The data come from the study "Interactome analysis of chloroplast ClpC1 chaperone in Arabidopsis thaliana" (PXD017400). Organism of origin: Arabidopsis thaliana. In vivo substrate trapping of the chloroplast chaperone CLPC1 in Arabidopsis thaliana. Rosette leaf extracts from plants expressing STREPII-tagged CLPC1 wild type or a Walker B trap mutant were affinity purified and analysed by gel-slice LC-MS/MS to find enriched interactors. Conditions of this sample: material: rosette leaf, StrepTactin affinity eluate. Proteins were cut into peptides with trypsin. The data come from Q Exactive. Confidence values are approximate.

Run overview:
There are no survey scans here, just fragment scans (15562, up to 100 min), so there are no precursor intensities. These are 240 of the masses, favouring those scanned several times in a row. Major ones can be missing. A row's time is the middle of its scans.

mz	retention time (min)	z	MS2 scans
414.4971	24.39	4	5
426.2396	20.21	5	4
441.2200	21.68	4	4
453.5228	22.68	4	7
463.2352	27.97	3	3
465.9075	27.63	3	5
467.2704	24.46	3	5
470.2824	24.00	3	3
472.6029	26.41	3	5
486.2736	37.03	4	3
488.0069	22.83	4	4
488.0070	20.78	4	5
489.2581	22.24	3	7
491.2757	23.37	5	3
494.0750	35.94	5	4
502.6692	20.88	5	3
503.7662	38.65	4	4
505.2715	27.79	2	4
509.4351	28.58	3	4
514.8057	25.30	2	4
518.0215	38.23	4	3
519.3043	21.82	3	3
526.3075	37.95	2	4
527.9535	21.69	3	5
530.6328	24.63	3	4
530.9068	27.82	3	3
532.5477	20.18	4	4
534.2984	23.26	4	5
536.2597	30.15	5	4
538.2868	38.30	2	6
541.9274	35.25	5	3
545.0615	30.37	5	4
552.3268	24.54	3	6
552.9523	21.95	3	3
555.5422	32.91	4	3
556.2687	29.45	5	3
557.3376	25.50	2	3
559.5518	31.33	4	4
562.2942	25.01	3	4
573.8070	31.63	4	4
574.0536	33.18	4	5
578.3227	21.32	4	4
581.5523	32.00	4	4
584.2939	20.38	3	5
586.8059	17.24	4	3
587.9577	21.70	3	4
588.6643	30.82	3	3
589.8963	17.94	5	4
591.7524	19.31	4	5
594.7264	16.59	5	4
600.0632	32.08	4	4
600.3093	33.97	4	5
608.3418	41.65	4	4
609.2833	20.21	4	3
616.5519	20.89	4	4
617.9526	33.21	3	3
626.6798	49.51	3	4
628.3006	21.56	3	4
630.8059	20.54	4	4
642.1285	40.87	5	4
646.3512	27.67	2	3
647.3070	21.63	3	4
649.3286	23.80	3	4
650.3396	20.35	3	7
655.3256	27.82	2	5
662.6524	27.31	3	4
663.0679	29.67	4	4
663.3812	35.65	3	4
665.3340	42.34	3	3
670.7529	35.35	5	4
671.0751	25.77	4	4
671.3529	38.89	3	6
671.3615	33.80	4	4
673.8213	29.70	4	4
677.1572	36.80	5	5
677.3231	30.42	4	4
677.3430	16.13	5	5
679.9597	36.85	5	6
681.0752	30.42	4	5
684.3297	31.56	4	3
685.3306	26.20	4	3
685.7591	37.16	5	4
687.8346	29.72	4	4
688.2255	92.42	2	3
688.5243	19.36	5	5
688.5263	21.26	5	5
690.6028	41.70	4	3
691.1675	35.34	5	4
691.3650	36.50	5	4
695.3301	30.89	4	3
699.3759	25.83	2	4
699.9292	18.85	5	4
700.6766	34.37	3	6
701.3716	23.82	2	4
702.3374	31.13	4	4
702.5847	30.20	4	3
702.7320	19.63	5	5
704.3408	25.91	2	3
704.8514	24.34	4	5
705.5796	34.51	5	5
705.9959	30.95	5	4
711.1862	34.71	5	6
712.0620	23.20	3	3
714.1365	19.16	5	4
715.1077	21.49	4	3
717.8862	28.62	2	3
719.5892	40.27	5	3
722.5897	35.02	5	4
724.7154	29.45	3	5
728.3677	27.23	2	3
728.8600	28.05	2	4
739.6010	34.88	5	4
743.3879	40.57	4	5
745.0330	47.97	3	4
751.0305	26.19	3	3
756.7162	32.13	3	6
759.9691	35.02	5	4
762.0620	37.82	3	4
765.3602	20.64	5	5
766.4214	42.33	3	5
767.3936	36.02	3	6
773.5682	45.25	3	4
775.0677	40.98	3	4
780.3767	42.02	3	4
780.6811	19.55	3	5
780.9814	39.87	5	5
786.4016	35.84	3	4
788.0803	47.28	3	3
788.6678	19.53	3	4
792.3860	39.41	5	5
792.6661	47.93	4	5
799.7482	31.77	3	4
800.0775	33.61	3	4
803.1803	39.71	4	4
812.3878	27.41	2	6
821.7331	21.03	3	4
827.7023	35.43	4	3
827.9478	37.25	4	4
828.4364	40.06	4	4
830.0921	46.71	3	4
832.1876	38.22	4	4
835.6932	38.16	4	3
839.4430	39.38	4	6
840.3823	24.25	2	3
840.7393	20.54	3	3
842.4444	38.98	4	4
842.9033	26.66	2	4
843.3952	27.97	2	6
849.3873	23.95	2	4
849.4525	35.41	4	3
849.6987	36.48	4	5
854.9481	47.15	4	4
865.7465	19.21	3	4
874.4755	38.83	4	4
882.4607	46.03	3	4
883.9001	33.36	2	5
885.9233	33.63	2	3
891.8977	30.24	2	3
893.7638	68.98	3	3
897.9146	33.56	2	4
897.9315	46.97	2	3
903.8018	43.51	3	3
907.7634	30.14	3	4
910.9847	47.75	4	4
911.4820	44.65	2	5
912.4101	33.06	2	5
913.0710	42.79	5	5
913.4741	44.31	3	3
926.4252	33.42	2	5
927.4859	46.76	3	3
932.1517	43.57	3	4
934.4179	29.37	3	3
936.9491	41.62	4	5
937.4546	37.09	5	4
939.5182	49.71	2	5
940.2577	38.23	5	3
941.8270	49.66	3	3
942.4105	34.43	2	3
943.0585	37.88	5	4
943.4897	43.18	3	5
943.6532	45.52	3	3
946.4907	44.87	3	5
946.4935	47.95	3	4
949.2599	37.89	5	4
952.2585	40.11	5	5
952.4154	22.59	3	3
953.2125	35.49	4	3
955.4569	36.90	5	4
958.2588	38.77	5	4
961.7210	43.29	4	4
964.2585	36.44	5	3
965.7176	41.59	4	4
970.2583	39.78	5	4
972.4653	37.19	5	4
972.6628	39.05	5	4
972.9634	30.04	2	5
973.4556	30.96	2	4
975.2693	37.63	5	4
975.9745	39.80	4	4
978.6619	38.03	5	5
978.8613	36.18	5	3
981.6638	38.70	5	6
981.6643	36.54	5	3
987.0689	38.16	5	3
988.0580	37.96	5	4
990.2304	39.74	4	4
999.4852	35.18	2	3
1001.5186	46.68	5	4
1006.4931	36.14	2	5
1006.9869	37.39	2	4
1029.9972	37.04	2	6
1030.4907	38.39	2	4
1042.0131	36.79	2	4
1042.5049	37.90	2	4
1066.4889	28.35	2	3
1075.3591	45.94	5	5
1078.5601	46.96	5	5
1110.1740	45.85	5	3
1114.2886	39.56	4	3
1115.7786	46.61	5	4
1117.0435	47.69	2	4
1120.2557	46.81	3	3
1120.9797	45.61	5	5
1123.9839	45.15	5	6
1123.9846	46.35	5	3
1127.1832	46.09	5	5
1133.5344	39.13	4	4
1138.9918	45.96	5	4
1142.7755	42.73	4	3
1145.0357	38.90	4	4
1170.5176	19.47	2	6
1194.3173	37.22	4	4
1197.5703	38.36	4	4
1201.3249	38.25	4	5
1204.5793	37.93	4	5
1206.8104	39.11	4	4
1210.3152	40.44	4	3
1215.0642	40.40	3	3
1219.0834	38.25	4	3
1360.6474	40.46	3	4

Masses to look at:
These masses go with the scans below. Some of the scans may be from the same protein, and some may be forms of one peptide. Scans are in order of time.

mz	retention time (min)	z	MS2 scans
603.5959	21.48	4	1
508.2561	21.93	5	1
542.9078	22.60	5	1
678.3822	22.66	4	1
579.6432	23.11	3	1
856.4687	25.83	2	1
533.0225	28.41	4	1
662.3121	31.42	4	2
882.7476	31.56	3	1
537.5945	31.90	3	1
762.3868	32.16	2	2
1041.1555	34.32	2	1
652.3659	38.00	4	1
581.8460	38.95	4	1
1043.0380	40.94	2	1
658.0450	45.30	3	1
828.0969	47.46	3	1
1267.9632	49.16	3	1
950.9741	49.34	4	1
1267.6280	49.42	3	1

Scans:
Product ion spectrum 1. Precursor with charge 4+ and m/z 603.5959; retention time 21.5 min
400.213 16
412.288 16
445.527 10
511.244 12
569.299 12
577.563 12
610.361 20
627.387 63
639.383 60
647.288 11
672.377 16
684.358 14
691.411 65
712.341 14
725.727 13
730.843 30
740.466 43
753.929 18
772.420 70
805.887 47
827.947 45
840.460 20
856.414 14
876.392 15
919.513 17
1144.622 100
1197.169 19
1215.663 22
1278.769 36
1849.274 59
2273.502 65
Candidates, best first:
  KAVLTNIQAEKAPQEVTSEVKK - 90%
Protein: Adenylate kinase 4 (ADK1, O82514)
Peak assignments: 691.411 is y6+, 919.513 is y8+ +EV, 1144.622 is y10+ +PQ, 1215.663 is y11+ +A, 672.377 is y12++ +K, 772.420 is y14++ +AE, 412.288 is b4+, 627.387 is b6+ +TN, 740.466 is b7+ +I, 827.947 is y15-NH3++, 610.361 is b6-NH3+

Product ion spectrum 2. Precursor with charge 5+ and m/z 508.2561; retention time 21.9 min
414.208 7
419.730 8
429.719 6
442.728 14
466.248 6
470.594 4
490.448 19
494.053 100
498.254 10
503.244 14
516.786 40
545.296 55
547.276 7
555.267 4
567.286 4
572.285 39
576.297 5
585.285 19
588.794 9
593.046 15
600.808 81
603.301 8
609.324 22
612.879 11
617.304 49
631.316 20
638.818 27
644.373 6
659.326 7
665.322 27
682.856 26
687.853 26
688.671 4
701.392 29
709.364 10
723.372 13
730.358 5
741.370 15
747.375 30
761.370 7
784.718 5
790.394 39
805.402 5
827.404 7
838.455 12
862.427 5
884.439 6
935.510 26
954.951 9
Candidates, best first:
  APENFRVDYAISREQANDKGEK - 85%
  another sequence or form - 15%
Protein: Ferredoxin--NADP reductase, leaf isozyme 2, chloroplastic (LFNR2, Q8W493)
Peak assignments: 576.297 is y5+, 761.370 is y7+ +AN, 631.316 is y11++, 687.853 is y12++ +I, 723.372 is y13++ +A, 862.427 is y15++ +DY, 709.364 is y18+++ +FRV, 747.375 is y19+++ +N, 790.394 is y20+++ +E, 638.818 is b11++

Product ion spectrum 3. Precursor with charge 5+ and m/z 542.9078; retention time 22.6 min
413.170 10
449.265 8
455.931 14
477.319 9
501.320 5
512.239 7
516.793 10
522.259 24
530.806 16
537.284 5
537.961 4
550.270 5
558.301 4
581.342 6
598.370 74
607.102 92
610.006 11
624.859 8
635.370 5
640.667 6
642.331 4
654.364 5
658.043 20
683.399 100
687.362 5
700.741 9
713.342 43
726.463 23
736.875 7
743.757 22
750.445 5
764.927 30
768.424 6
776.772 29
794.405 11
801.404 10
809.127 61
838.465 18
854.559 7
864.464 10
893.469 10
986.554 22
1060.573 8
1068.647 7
Candidates, best first:
  VDAPVEKPAKFYPAEDVKKPLVNR - 99%
Protein: Large ribosomal subunit protein eL6z (RPL6A, Q9FZ76)
Peak assignments: 501.320 is y4+, 598.370 is y5+ +P, 726.463 is y6+ +K, 854.559 is y7+ +K, 477.319 is y8++ +V, 1068.647 is y9+ +D, 683.399 is y12++ +PAE, 455.931 is y12+++, 764.927 is y13++ +Y, 838.465 is y14++ +F, 986.554 is y17++ +PAK, 658.043 is y17+++, 700.741 is y18+++ +K, 743.757 is y19+++ +E, 776.772 is y20+++ +V, 809.127 is y21+++ +P, 581.342 is y5-NH3+, 413.170 is int. PAED, 512.239 is int. PAEDV

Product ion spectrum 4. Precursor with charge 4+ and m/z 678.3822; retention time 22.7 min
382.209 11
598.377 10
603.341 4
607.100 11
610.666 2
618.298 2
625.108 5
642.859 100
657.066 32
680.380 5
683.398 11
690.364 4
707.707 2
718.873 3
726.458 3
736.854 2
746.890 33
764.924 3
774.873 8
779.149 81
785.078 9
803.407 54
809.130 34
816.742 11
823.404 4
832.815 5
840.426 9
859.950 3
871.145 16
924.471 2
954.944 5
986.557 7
Same neutral mass as scan 3, at another charge and at about the same time. The peaks in common include scan 3's y5+, y6+, y12++, y13++, y17++ and y21+++.
Candidates, best first:
  VDAPVEKPAKFYPAEDVKKPLVNR - 90%
Protein: Large ribosomal subunit protein eL6z (RPL6A, Q9FZ76)
Peak assignments: 598.377 is y5+, 726.458 is y6+ +K, 683.398 is y12++, 764.924 is y13++ +Y, 986.557 is y17++, 809.130 is y21+++, 607.100 is y21++++, 832.815 is y22+++ +A, 871.145 is y23+++ +D

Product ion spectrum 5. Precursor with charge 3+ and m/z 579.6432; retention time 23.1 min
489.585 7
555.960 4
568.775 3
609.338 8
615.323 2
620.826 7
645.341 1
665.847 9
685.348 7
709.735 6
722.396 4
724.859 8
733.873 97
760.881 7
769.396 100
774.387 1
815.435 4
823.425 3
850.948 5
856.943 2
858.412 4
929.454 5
Candidates, best first:
  AKAPENFRVDYAISR - 90%
Protein: Ferredoxin--NADP reductase, leaf isozyme 2, chloroplastic (LFNR2, Q8W493)
Peak assignments: 609.338 is y5+, 823.425 is y7+ +VD, 620.826 is y10++ +NFR, 685.348 is y11++ +E, 733.873 is y12++ +P, 489.585 is y12+++, 769.396 is y13++ +A, 555.960 is y14+++ +K, 760.881 is y13-NH3++

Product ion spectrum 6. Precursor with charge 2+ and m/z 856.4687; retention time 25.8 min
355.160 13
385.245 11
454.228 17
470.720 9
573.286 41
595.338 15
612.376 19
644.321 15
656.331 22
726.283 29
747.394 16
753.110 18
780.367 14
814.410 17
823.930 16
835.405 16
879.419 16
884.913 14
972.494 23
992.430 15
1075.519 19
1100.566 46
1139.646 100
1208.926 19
Candidates, best first:
  AVLTNIQAEKAPQEVT - 90%
Protein: Adenylate kinase 4 (ADK1, O82514)
Peak assignments: 573.286 is y5+, 644.321 is y6+ +A, 972.494 is y9+ +AEK, 1100.566 is y10+ +Q, 385.245 is b4+, 612.376 is b6+ +NI, 1139.646 is b11+, 747.394 is b14++ +PQE, 595.338 is b6-NH3+, 355.160 is int. PQE, 454.228 is int. PQEV

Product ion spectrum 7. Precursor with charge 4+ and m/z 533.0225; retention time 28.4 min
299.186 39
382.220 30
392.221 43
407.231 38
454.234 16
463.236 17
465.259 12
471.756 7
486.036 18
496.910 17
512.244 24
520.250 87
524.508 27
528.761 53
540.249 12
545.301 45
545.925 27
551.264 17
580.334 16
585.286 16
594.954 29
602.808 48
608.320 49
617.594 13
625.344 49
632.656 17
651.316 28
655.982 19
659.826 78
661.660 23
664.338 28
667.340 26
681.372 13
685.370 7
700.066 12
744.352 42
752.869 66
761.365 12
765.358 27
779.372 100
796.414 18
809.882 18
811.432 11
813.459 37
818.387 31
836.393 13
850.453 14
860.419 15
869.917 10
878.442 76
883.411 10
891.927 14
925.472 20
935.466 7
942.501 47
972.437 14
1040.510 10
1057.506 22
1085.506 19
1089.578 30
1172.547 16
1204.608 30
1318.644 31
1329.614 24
Candidates, best first:
  KRNPEWNDFEYRFISK - 99%
Protein: NAD(P)H-quinone oxidoreductase subunit H, chloroplastic (ndhH, P56753)
Peak assignments: 813.459 is y6+, 407.231 is y6++, 942.501 is y7+ +E, 471.756 is y7++, 1089.578 is y8+ +F, 545.301 is y8++, 1204.608 is y9+ +D, 602.808 is y9++, 1318.644 is y10+ +N, 659.826 is y10++, 752.869 is y11++ +W, 625.344 is b5+, 811.432 is b6+ +W, 925.472 is b7+ +N, 463.236 is b7++, 1040.510 is b8+ +D, 818.387 is b12++, 545.925 is b12+++, 891.927 is b13++ +F, 594.954 is b13+++, 632.656 is b14+++ +I, 661.660 is b15+++ +S, 651.316 is y10-NH3++, 744.352 is y11-NH3++, 382.220 is b3-NH3+, 608.320 is b5-NH3+, 454.234 is b7-H2O++, 512.244 is b8-NH3++, 585.286 is b9-H2O++, 809.882 is b12-NH3++, 883.411 is b13-NH3++, 528.761 is prec-NH3++++

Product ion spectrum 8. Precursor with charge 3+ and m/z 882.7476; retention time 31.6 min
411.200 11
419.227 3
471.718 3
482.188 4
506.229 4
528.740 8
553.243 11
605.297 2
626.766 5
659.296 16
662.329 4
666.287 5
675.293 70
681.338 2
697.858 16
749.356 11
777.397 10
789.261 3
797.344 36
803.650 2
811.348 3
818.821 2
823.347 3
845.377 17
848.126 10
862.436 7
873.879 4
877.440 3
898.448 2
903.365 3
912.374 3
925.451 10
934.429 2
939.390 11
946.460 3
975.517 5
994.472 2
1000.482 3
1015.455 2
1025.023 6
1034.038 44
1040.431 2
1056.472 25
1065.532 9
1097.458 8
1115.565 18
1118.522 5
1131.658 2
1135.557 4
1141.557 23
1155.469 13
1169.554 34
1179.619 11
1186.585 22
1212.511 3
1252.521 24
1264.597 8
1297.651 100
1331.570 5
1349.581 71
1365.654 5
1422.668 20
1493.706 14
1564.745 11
Candidates, best first:
  LGC[Carbamidomethyl]RGDWPNIKPPGWDPSSDTGPH - 90%
Protein: Probable inactive shikimate kinase like 2, chloroplastic (SKL2, O82290)
Peak assignments: 411.200 is y4+, 797.344 is y8+, 912.374 is y9+ +D, 1155.469 is y11+ +GW, 1252.521 is y12+ +P, 626.766 is y12++, 1349.581 is y13+ +P, 675.293 is y13++, 994.472 is y18++, 659.296 is b6+, 845.377 is b7+ +W, 471.718 is b8++ +P, 1056.472 is b9+ +N, 528.740 is b9++, 1169.554 is b10+ +I, 1297.651 is b11+ +K, 697.858 is b12++ +P, 925.451 is b16++, 1118.522 is b20++, 1331.570 is y13-H2O+, 666.287 is y13-H2O++, 1141.557 is a10+, 553.243 is int. PPGWD

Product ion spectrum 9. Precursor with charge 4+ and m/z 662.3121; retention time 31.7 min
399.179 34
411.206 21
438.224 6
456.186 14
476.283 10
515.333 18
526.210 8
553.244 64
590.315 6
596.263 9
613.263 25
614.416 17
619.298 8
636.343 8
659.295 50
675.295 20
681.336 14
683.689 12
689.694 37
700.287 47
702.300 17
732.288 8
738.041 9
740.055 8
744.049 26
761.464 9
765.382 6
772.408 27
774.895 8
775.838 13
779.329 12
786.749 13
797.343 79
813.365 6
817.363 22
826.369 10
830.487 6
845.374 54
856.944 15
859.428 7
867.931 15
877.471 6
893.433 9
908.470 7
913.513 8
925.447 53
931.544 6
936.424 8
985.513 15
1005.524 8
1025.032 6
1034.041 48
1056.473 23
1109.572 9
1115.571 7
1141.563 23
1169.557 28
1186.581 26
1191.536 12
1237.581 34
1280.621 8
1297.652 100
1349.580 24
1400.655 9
Same neutral mass as scan 8, in a different charge state and at about the same time. Recurring here: that scan's b7+, b9+, b10+, b11+, b16++, y8+, y13+ and y13++.
Candidates, best first:
  LGC[Carbamidomethyl]RGDWPNIKPPGWDPSSDTGPH - 90%
Protein: Probable inactive shikimate kinase like 2, chloroplastic (SKL2, O82290)
Peak assignments: 613.263 is y6+, 700.287 is y7+ +S, 797.343 is y8+ +P, 399.179 is y8++, 1349.580 is y13+, 675.295 is y13++, 659.295 is b6+, 845.374 is b7+ +W, 1056.473 is b9+ +PN, 1169.557 is b10+ +I, 1297.652 is b11+ +K, 774.895 is b14++ +PPG, 867.931 is b15++ +W, 925.447 is b16++ +D, 779.329 is y8-H2O+, 1280.621 is b11-NH3+, 859.428 is b15-NH3++, 1237.581 is b23-NH3++, 1141.563 is a10+, 456.186 is int. GDWP, 553.244 is int. PPGWD

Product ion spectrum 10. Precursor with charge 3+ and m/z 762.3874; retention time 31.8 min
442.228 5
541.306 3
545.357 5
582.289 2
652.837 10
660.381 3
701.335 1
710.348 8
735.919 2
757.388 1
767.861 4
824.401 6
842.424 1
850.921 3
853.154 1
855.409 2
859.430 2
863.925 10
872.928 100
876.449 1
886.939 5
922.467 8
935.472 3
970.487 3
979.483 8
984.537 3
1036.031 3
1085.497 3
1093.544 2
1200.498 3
Candidates, best first:
  VDLNVPLDDNSNITDDTRIR - 99%
Protein: Phosphoglycerate kinase 3, cytosolic (PGK3, Q9SAJ4)
Peak assignments: 545.357 is y4+, 660.381 is y5+ +D, 876.449 is y7+ +TD, 652.837 is y11++, 710.348 is y12++ +D, 767.861 is y13++ +D, 824.401 is y14++ +L, 872.928 is y15++ +P, 922.467 is y16++ +V, 979.483 is y17++ +N, 1036.031 is y18++ +L, 1093.544 is y19++ +D, 442.228 is b4+, 541.306 is b5+ +V, 757.388 is y6-H2O+, 859.430 is y7-NH3+, 701.335 is y12-H2O++, 863.925 is y15-H2O++, 970.487 is y17-H2O++

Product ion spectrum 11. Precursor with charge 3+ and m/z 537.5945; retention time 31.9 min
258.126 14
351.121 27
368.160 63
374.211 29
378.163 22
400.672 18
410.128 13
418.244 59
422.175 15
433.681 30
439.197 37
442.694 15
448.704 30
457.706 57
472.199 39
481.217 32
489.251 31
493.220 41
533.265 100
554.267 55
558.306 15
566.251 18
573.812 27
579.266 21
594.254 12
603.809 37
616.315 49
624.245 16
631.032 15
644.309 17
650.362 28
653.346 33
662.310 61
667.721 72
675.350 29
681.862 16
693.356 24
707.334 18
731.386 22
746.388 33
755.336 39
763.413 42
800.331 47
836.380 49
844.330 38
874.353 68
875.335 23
Candidates, best first:
  EQQALLELEDTAAR + an aluminium ion in place of three protons (+23.958 Da) (site open) - 90%
Protein: hypothetical protein (At1g75460, A0A178W5M9)
Peak assignments: 418.244 is y4+, 533.265 is y5+ +D, 662.310 is y6+ +E, 410.128 is b3+ +E[Cation:Al]QQ, 594.254 is b5+ +AL, 707.334 is b6+ +L, 836.380 is b7+ +E, 644.309 is y6-H2O+, 566.251 is a5+

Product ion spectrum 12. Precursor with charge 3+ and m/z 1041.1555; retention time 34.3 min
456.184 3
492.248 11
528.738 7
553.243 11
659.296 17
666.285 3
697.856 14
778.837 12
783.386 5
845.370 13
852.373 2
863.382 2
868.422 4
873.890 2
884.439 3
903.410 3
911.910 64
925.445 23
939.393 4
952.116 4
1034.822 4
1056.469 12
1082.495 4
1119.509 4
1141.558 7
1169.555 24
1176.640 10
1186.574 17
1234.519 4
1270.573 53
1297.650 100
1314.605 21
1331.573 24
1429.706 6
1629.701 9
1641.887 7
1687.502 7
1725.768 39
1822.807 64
Candidates, best first:
  LGC[Carbamidomethyl]RGDWPNIKPPGWDPSSDTGPHPQFT with an M+2 precursor - 90%
Protein: Probable inactive shikimate kinase like 2, chloroplastic (SKL2, O82290)
Peak assignments: 492.248 is y4+, 783.386 is y7+ +GPH, 884.439 is y8+ +T, 1270.573 is y12+, 1725.768 is y16+, 863.382 is y16++, 1822.807 is y17+ +P, 911.910 is y17++, 659.296 is b6+, 845.370 is b7+ +W, 1056.469 is b9+ +PN, 528.738 is b9++, 1169.555 is b10+ +I, 1297.650 is b11+ +K, 697.856 is b12++ +P, 925.445 is b16++, 1314.605 is b24++, 1141.558 is a10+, 1034.822 is prec-NH3+++, 553.243 is int. PPGWD

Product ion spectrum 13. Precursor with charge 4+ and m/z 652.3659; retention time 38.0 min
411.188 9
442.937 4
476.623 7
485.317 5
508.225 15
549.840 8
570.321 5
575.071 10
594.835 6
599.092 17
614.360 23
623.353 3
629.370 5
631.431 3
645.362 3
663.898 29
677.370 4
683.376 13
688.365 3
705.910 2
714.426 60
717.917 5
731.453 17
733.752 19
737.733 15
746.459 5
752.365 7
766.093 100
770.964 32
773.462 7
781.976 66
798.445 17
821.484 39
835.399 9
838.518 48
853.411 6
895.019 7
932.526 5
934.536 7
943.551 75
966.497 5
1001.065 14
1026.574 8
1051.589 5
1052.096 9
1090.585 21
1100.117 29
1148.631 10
Candidates, best first:
  AAAPPPTDPFTLTVEEKLNVALRR - 99%
Protein: Coatomer subunit delta (At5g05010, Q93Y22)
Peak assignments: 485.317 is y8++, 549.840 is y9++ +E, 614.360 is y10++ +E, 663.898 is y11++ +V, 442.937 is y11+++, 714.426 is y12++ +T, 476.623 is y12+++, 770.964 is y13++ +L, 821.484 is y14++ +T, 895.019 is y15++ +F, 943.551 is y16++ +P, 629.370 is y16+++, 1001.065 is y17++ +D, 1051.589 is y18++ +T, 1100.117 is y19++ +P, 733.752 is y19+++, 1148.631 is y20++ +P, 766.093 is y20+++, 798.445 is y21+++ +P, 705.910 is y12-NH3++, 934.536 is y16-H2O++, 411.188 is int. PPTD, 1052.096 is y18++ iso1

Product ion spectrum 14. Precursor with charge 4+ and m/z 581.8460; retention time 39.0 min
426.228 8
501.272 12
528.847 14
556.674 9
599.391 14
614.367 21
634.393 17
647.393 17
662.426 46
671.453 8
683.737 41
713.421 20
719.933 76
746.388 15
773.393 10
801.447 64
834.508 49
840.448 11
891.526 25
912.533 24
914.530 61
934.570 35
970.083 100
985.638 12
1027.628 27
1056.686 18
Candidates, best first:
  SVAQASLSALKQLIISDKGLPGK - 90%
Protein: Probable inactive shikimate kinase like 2, chloroplastic (SKL2, O82290)
Peak assignments: 599.391 is y6+, 801.447 is y8+ +SD, 914.530 is y9+ +I, 1027.628 is y10+ +I, 834.508 is y16++, 556.674 is y16+++, 934.570 is y18++ +SL, 970.083 is y19++ +A, 713.421 is y21+++ +AQ

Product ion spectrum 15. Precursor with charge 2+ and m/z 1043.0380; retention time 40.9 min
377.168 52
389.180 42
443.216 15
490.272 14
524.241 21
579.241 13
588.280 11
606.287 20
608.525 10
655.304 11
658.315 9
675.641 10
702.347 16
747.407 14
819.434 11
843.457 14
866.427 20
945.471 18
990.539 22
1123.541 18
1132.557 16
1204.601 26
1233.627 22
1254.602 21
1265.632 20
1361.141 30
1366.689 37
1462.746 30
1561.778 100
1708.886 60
Candidates, best first:
  NTLNYLTAASAVKDVFPSSS - 90%
Protein: hypothetical protein (At1g75460, A0A178W5M9)
Peak assignments: 377.168 is y4+, 524.241 is y5+ +F, 866.427 is y8+ +KDV, 1123.541 is y11+ +SAV, 1265.632 is y13+ +AA, 1366.689 is y14+ +T, 443.216 is b4+, 606.287 is b5+ +Y, 1462.746 is b14+, 1708.886 is b16+ +VF, 588.280 is b5-H2O+, 702.347 is b6-NH3+, 945.471 is b9-NH3+

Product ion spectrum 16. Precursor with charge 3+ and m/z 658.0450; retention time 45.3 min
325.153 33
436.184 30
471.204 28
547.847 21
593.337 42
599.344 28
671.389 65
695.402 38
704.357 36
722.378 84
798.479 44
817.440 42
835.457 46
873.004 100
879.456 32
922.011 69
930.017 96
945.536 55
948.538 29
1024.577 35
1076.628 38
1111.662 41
Candidates, best first:
  LNNQLDVVKLLEKDAFL - 99%
Protein: Ankyrin repeat domain-containing protein 2B (AKR2B, Q29Q26)
Peak assignments: 722.378 is y6+, 835.457 is y7+ +L, 948.538 is y8+ +L, 1076.628 is y9+ +K, 695.402 is y12++ +DVV, 873.004 is y15++ +NQL, 930.017 is y16++ +N, 1024.577 is b9+, 704.357 is y6-H2O+, 817.440 is y7-H2O+, 325.153 is b3-NH3+, 879.456 is b8-NH3+

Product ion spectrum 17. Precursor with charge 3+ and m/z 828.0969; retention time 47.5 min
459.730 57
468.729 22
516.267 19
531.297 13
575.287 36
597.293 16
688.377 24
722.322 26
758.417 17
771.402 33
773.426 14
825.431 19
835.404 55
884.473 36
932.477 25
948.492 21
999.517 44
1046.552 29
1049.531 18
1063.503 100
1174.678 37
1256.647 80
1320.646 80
Candidates, best first:
  MKLADIM[Dioxidation]TILGSIDIIM[Oxidation]GEVDR - 25%
  M[Dioxidation]KLADIMTILGSIDIIM[Oxidation]GEVDR - 15%
  another sequence or form - 60%
Protein: NAD(P)H-quinone oxidoreductase subunit H, chloroplastic (ndhH, P56753), if the peptide is right
Peak assignments for the first candidate: 575.287 is y5+, 722.322 is y6+ +M[Oxidation], 948.492 is y8+ +II, 1063.503 is y9+ +D, 1320.646 is y12+ +GSI, 835.404 is b7+, 468.729 is b8++ +T, 1049.531 is b9+ +I, 771.402 is y7-CH4SO+, 1256.647 is y12-CH4SO+, 459.730 is b8-H2O++, 516.267 is b9-H2O++

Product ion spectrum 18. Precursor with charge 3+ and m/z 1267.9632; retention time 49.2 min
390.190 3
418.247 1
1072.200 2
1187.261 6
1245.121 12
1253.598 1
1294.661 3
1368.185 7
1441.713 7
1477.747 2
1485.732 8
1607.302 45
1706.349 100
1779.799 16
Candidates, best first:
  NQFPTPFSFFVGSTFEGAPREQQALLELEDTAAR with an M+1 precursor - 60%
  another sequence or form - 40%
Protein: hypothetical protein (At1g75460, A0A178W5M9), if the peptide is right
Peak assignments: 418.247 is y4+, 1245.121 is y23++, 1294.661 is y24++ +V, 1368.185 is y25++ +F, 1441.713 is y26++ +F, 1607.302 is y29++ +PFS, 1706.349 is y31++ +PT

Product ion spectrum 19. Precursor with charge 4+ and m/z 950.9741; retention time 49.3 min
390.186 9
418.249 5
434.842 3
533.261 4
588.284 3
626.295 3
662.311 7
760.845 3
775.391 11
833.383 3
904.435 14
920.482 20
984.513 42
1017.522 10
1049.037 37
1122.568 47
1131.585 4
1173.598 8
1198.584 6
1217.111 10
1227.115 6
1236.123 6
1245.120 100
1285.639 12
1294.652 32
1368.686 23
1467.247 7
Candidates, best first:
  NQFPTPFSFFVGSTFEGAPREQQALLELEDTAAR - 90%
Protein: hypothetical protein (At1g75460, A0A178W5M9)
Peak assignments: 662.311 is y6+, 775.391 is y7+ +L, 904.435 is y8+ +E, 1017.522 is y9+ +L, 920.482 is y16++, 984.513 is y18++ +GA, 1049.037 is y19++ +E, 1122.568 is y20++ +F, 1245.120 is y23++ +GST, 1294.652 is y24++ +V, 588.284 is b5+, 1236.123 is y23-H2O++, 1285.639 is y24-H2O++, 626.295 is int. PFSFF

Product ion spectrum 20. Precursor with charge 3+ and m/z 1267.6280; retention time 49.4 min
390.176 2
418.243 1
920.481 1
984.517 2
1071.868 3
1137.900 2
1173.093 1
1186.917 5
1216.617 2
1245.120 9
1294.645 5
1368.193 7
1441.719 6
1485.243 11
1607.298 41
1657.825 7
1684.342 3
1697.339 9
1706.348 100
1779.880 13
The same neutral mass as scan 19, in a different charge state and at about the same time. Shared peaks include scan 19's y16++, y18++, y23++ and y24++.
Candidates, best first:
  NQFPTPFSFFVGSTFEGAPREQQALLELEDTAAR - 90%
Protein: hypothetical protein (At1g75460, A0A178W5M9)
Peak assignments: 418.243 is y4+, 920.481 is y16++, 984.517 is y18++ +GA, 1173.093 is y21++ +TFE, 1216.617 is y22++ +S, 1245.120 is y23++ +G, 1294.645 is y24++ +V, 1368.193 is y25++ +F, 1441.719 is y26++ +F, 1485.243 is y27++ +S, 1607.298 is y29++ +PF, 1657.825 is y30++ +T, 1706.348 is y31++ +P, 1137.900 is y31+++, 1779.880 is y32++ +F, 390.176 is b3+ +NQF, 1697.339 is y31-H2O++

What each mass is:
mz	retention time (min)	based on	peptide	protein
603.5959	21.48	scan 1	KAVLTNIQAEKAPQEVTSEVKK	ADK1
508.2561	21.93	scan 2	APENFRVDYAISREQANDKGEK	LFNR2
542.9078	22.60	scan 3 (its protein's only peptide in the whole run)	VDAPVEKPAKFYPAEDVKKPLVNR	RPL6A (rests on one peptide)
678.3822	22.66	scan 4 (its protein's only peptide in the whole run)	VDAPVEKPAKFYPAEDVKKPLVNR	RPL6A (rests on one peptide)
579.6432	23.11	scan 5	AKAPENFRVDYAISR	LFNR2
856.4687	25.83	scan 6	AVLTNIQAEKAPQEVT	ADK1
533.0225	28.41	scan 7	KRNPEWNDFEYRFISK	ndhH
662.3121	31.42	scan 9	LGC[Carbamidomethyl]RGDWPNIKPPGWDPSSDTGPH	SKL2
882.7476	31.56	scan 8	LGC[Carbamidomethyl]RGDWPNIKPPGWDPSSDTGPH	SKL2
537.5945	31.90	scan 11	EQQALLELEDTAAR, carrying an aluminium ion in place of three protons (+23.958 Da) at an undetermined site	hypothetical protein (A0A178W5M9)
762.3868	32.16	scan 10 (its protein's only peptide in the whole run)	VDLNVPLDDNSNITDDTRIR	PGK3 (rests on one peptide)
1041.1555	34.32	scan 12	LGC[Carbamidomethyl]RGDWPNIKPPGWDPSSDTGPHPQFT with an M+2 precursor	SKL2
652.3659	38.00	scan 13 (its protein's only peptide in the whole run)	AAAPPPTDPFTLTVEEKLNVALRR	At5g05010 (rests on one peptide)
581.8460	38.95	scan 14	SVAQASLSALKQLIISDKGLPGK	SKL2
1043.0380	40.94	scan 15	NTLNYLTAASAVKDVFPSSS	hypothetical protein (A0A178W5M9)
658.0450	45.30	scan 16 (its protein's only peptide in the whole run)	LNNQLDVVKLLEKDAFL	AKR2B (rests on one peptide)
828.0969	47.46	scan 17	MKLADIM[Dioxidation]TILGSIDIIM[Oxidation]GEVDR (only a guess)	ndhH, if the peptide is right
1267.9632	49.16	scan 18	NQFPTPFSFFVGSTFEGAPREQQALLELEDTAAR with an M+1 precursor (uncertain)	hypothetical protein (A0A178W5M9), if the peptide is right
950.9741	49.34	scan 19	NQFPTPFSFFVGSTFEGAPREQQALLELEDTAAR	hypothetical protein (A0A178W5M9)
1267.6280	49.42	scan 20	NQFPTPFSFFVGSTFEGAPREQQALLELEDTAAR	hypothetical protein (A0A178W5M9)

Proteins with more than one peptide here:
- Scans 1 and 6: 2 peptides of Adenylate kinase 4 (ADK1, O82514). These scans cover residues 222-243 of its 246 residues.
- Scans 2 and 5: 2 peptides of Ferredoxin--NADP reductase, leaf isozyme 2, chloroplastic (LFNR2, Q8W493). These scans cover residues 276-299 of its 369 residues.
- Scans 8, 9, 12 and 14: 3 peptides of Probable inactive shikimate kinase like 2, chloroplastic (SKL2, O82290). These scans cover residues 331-353 and 360-387 of its 387 residues.
- Scans 11, 15, 19 and 20: 3 peptides of hypothetical protein (At1g75460, A0A178W5M9). These scans cover residues 216-249 and 259-278 of its 278 residues. Scan 18 may belong here too.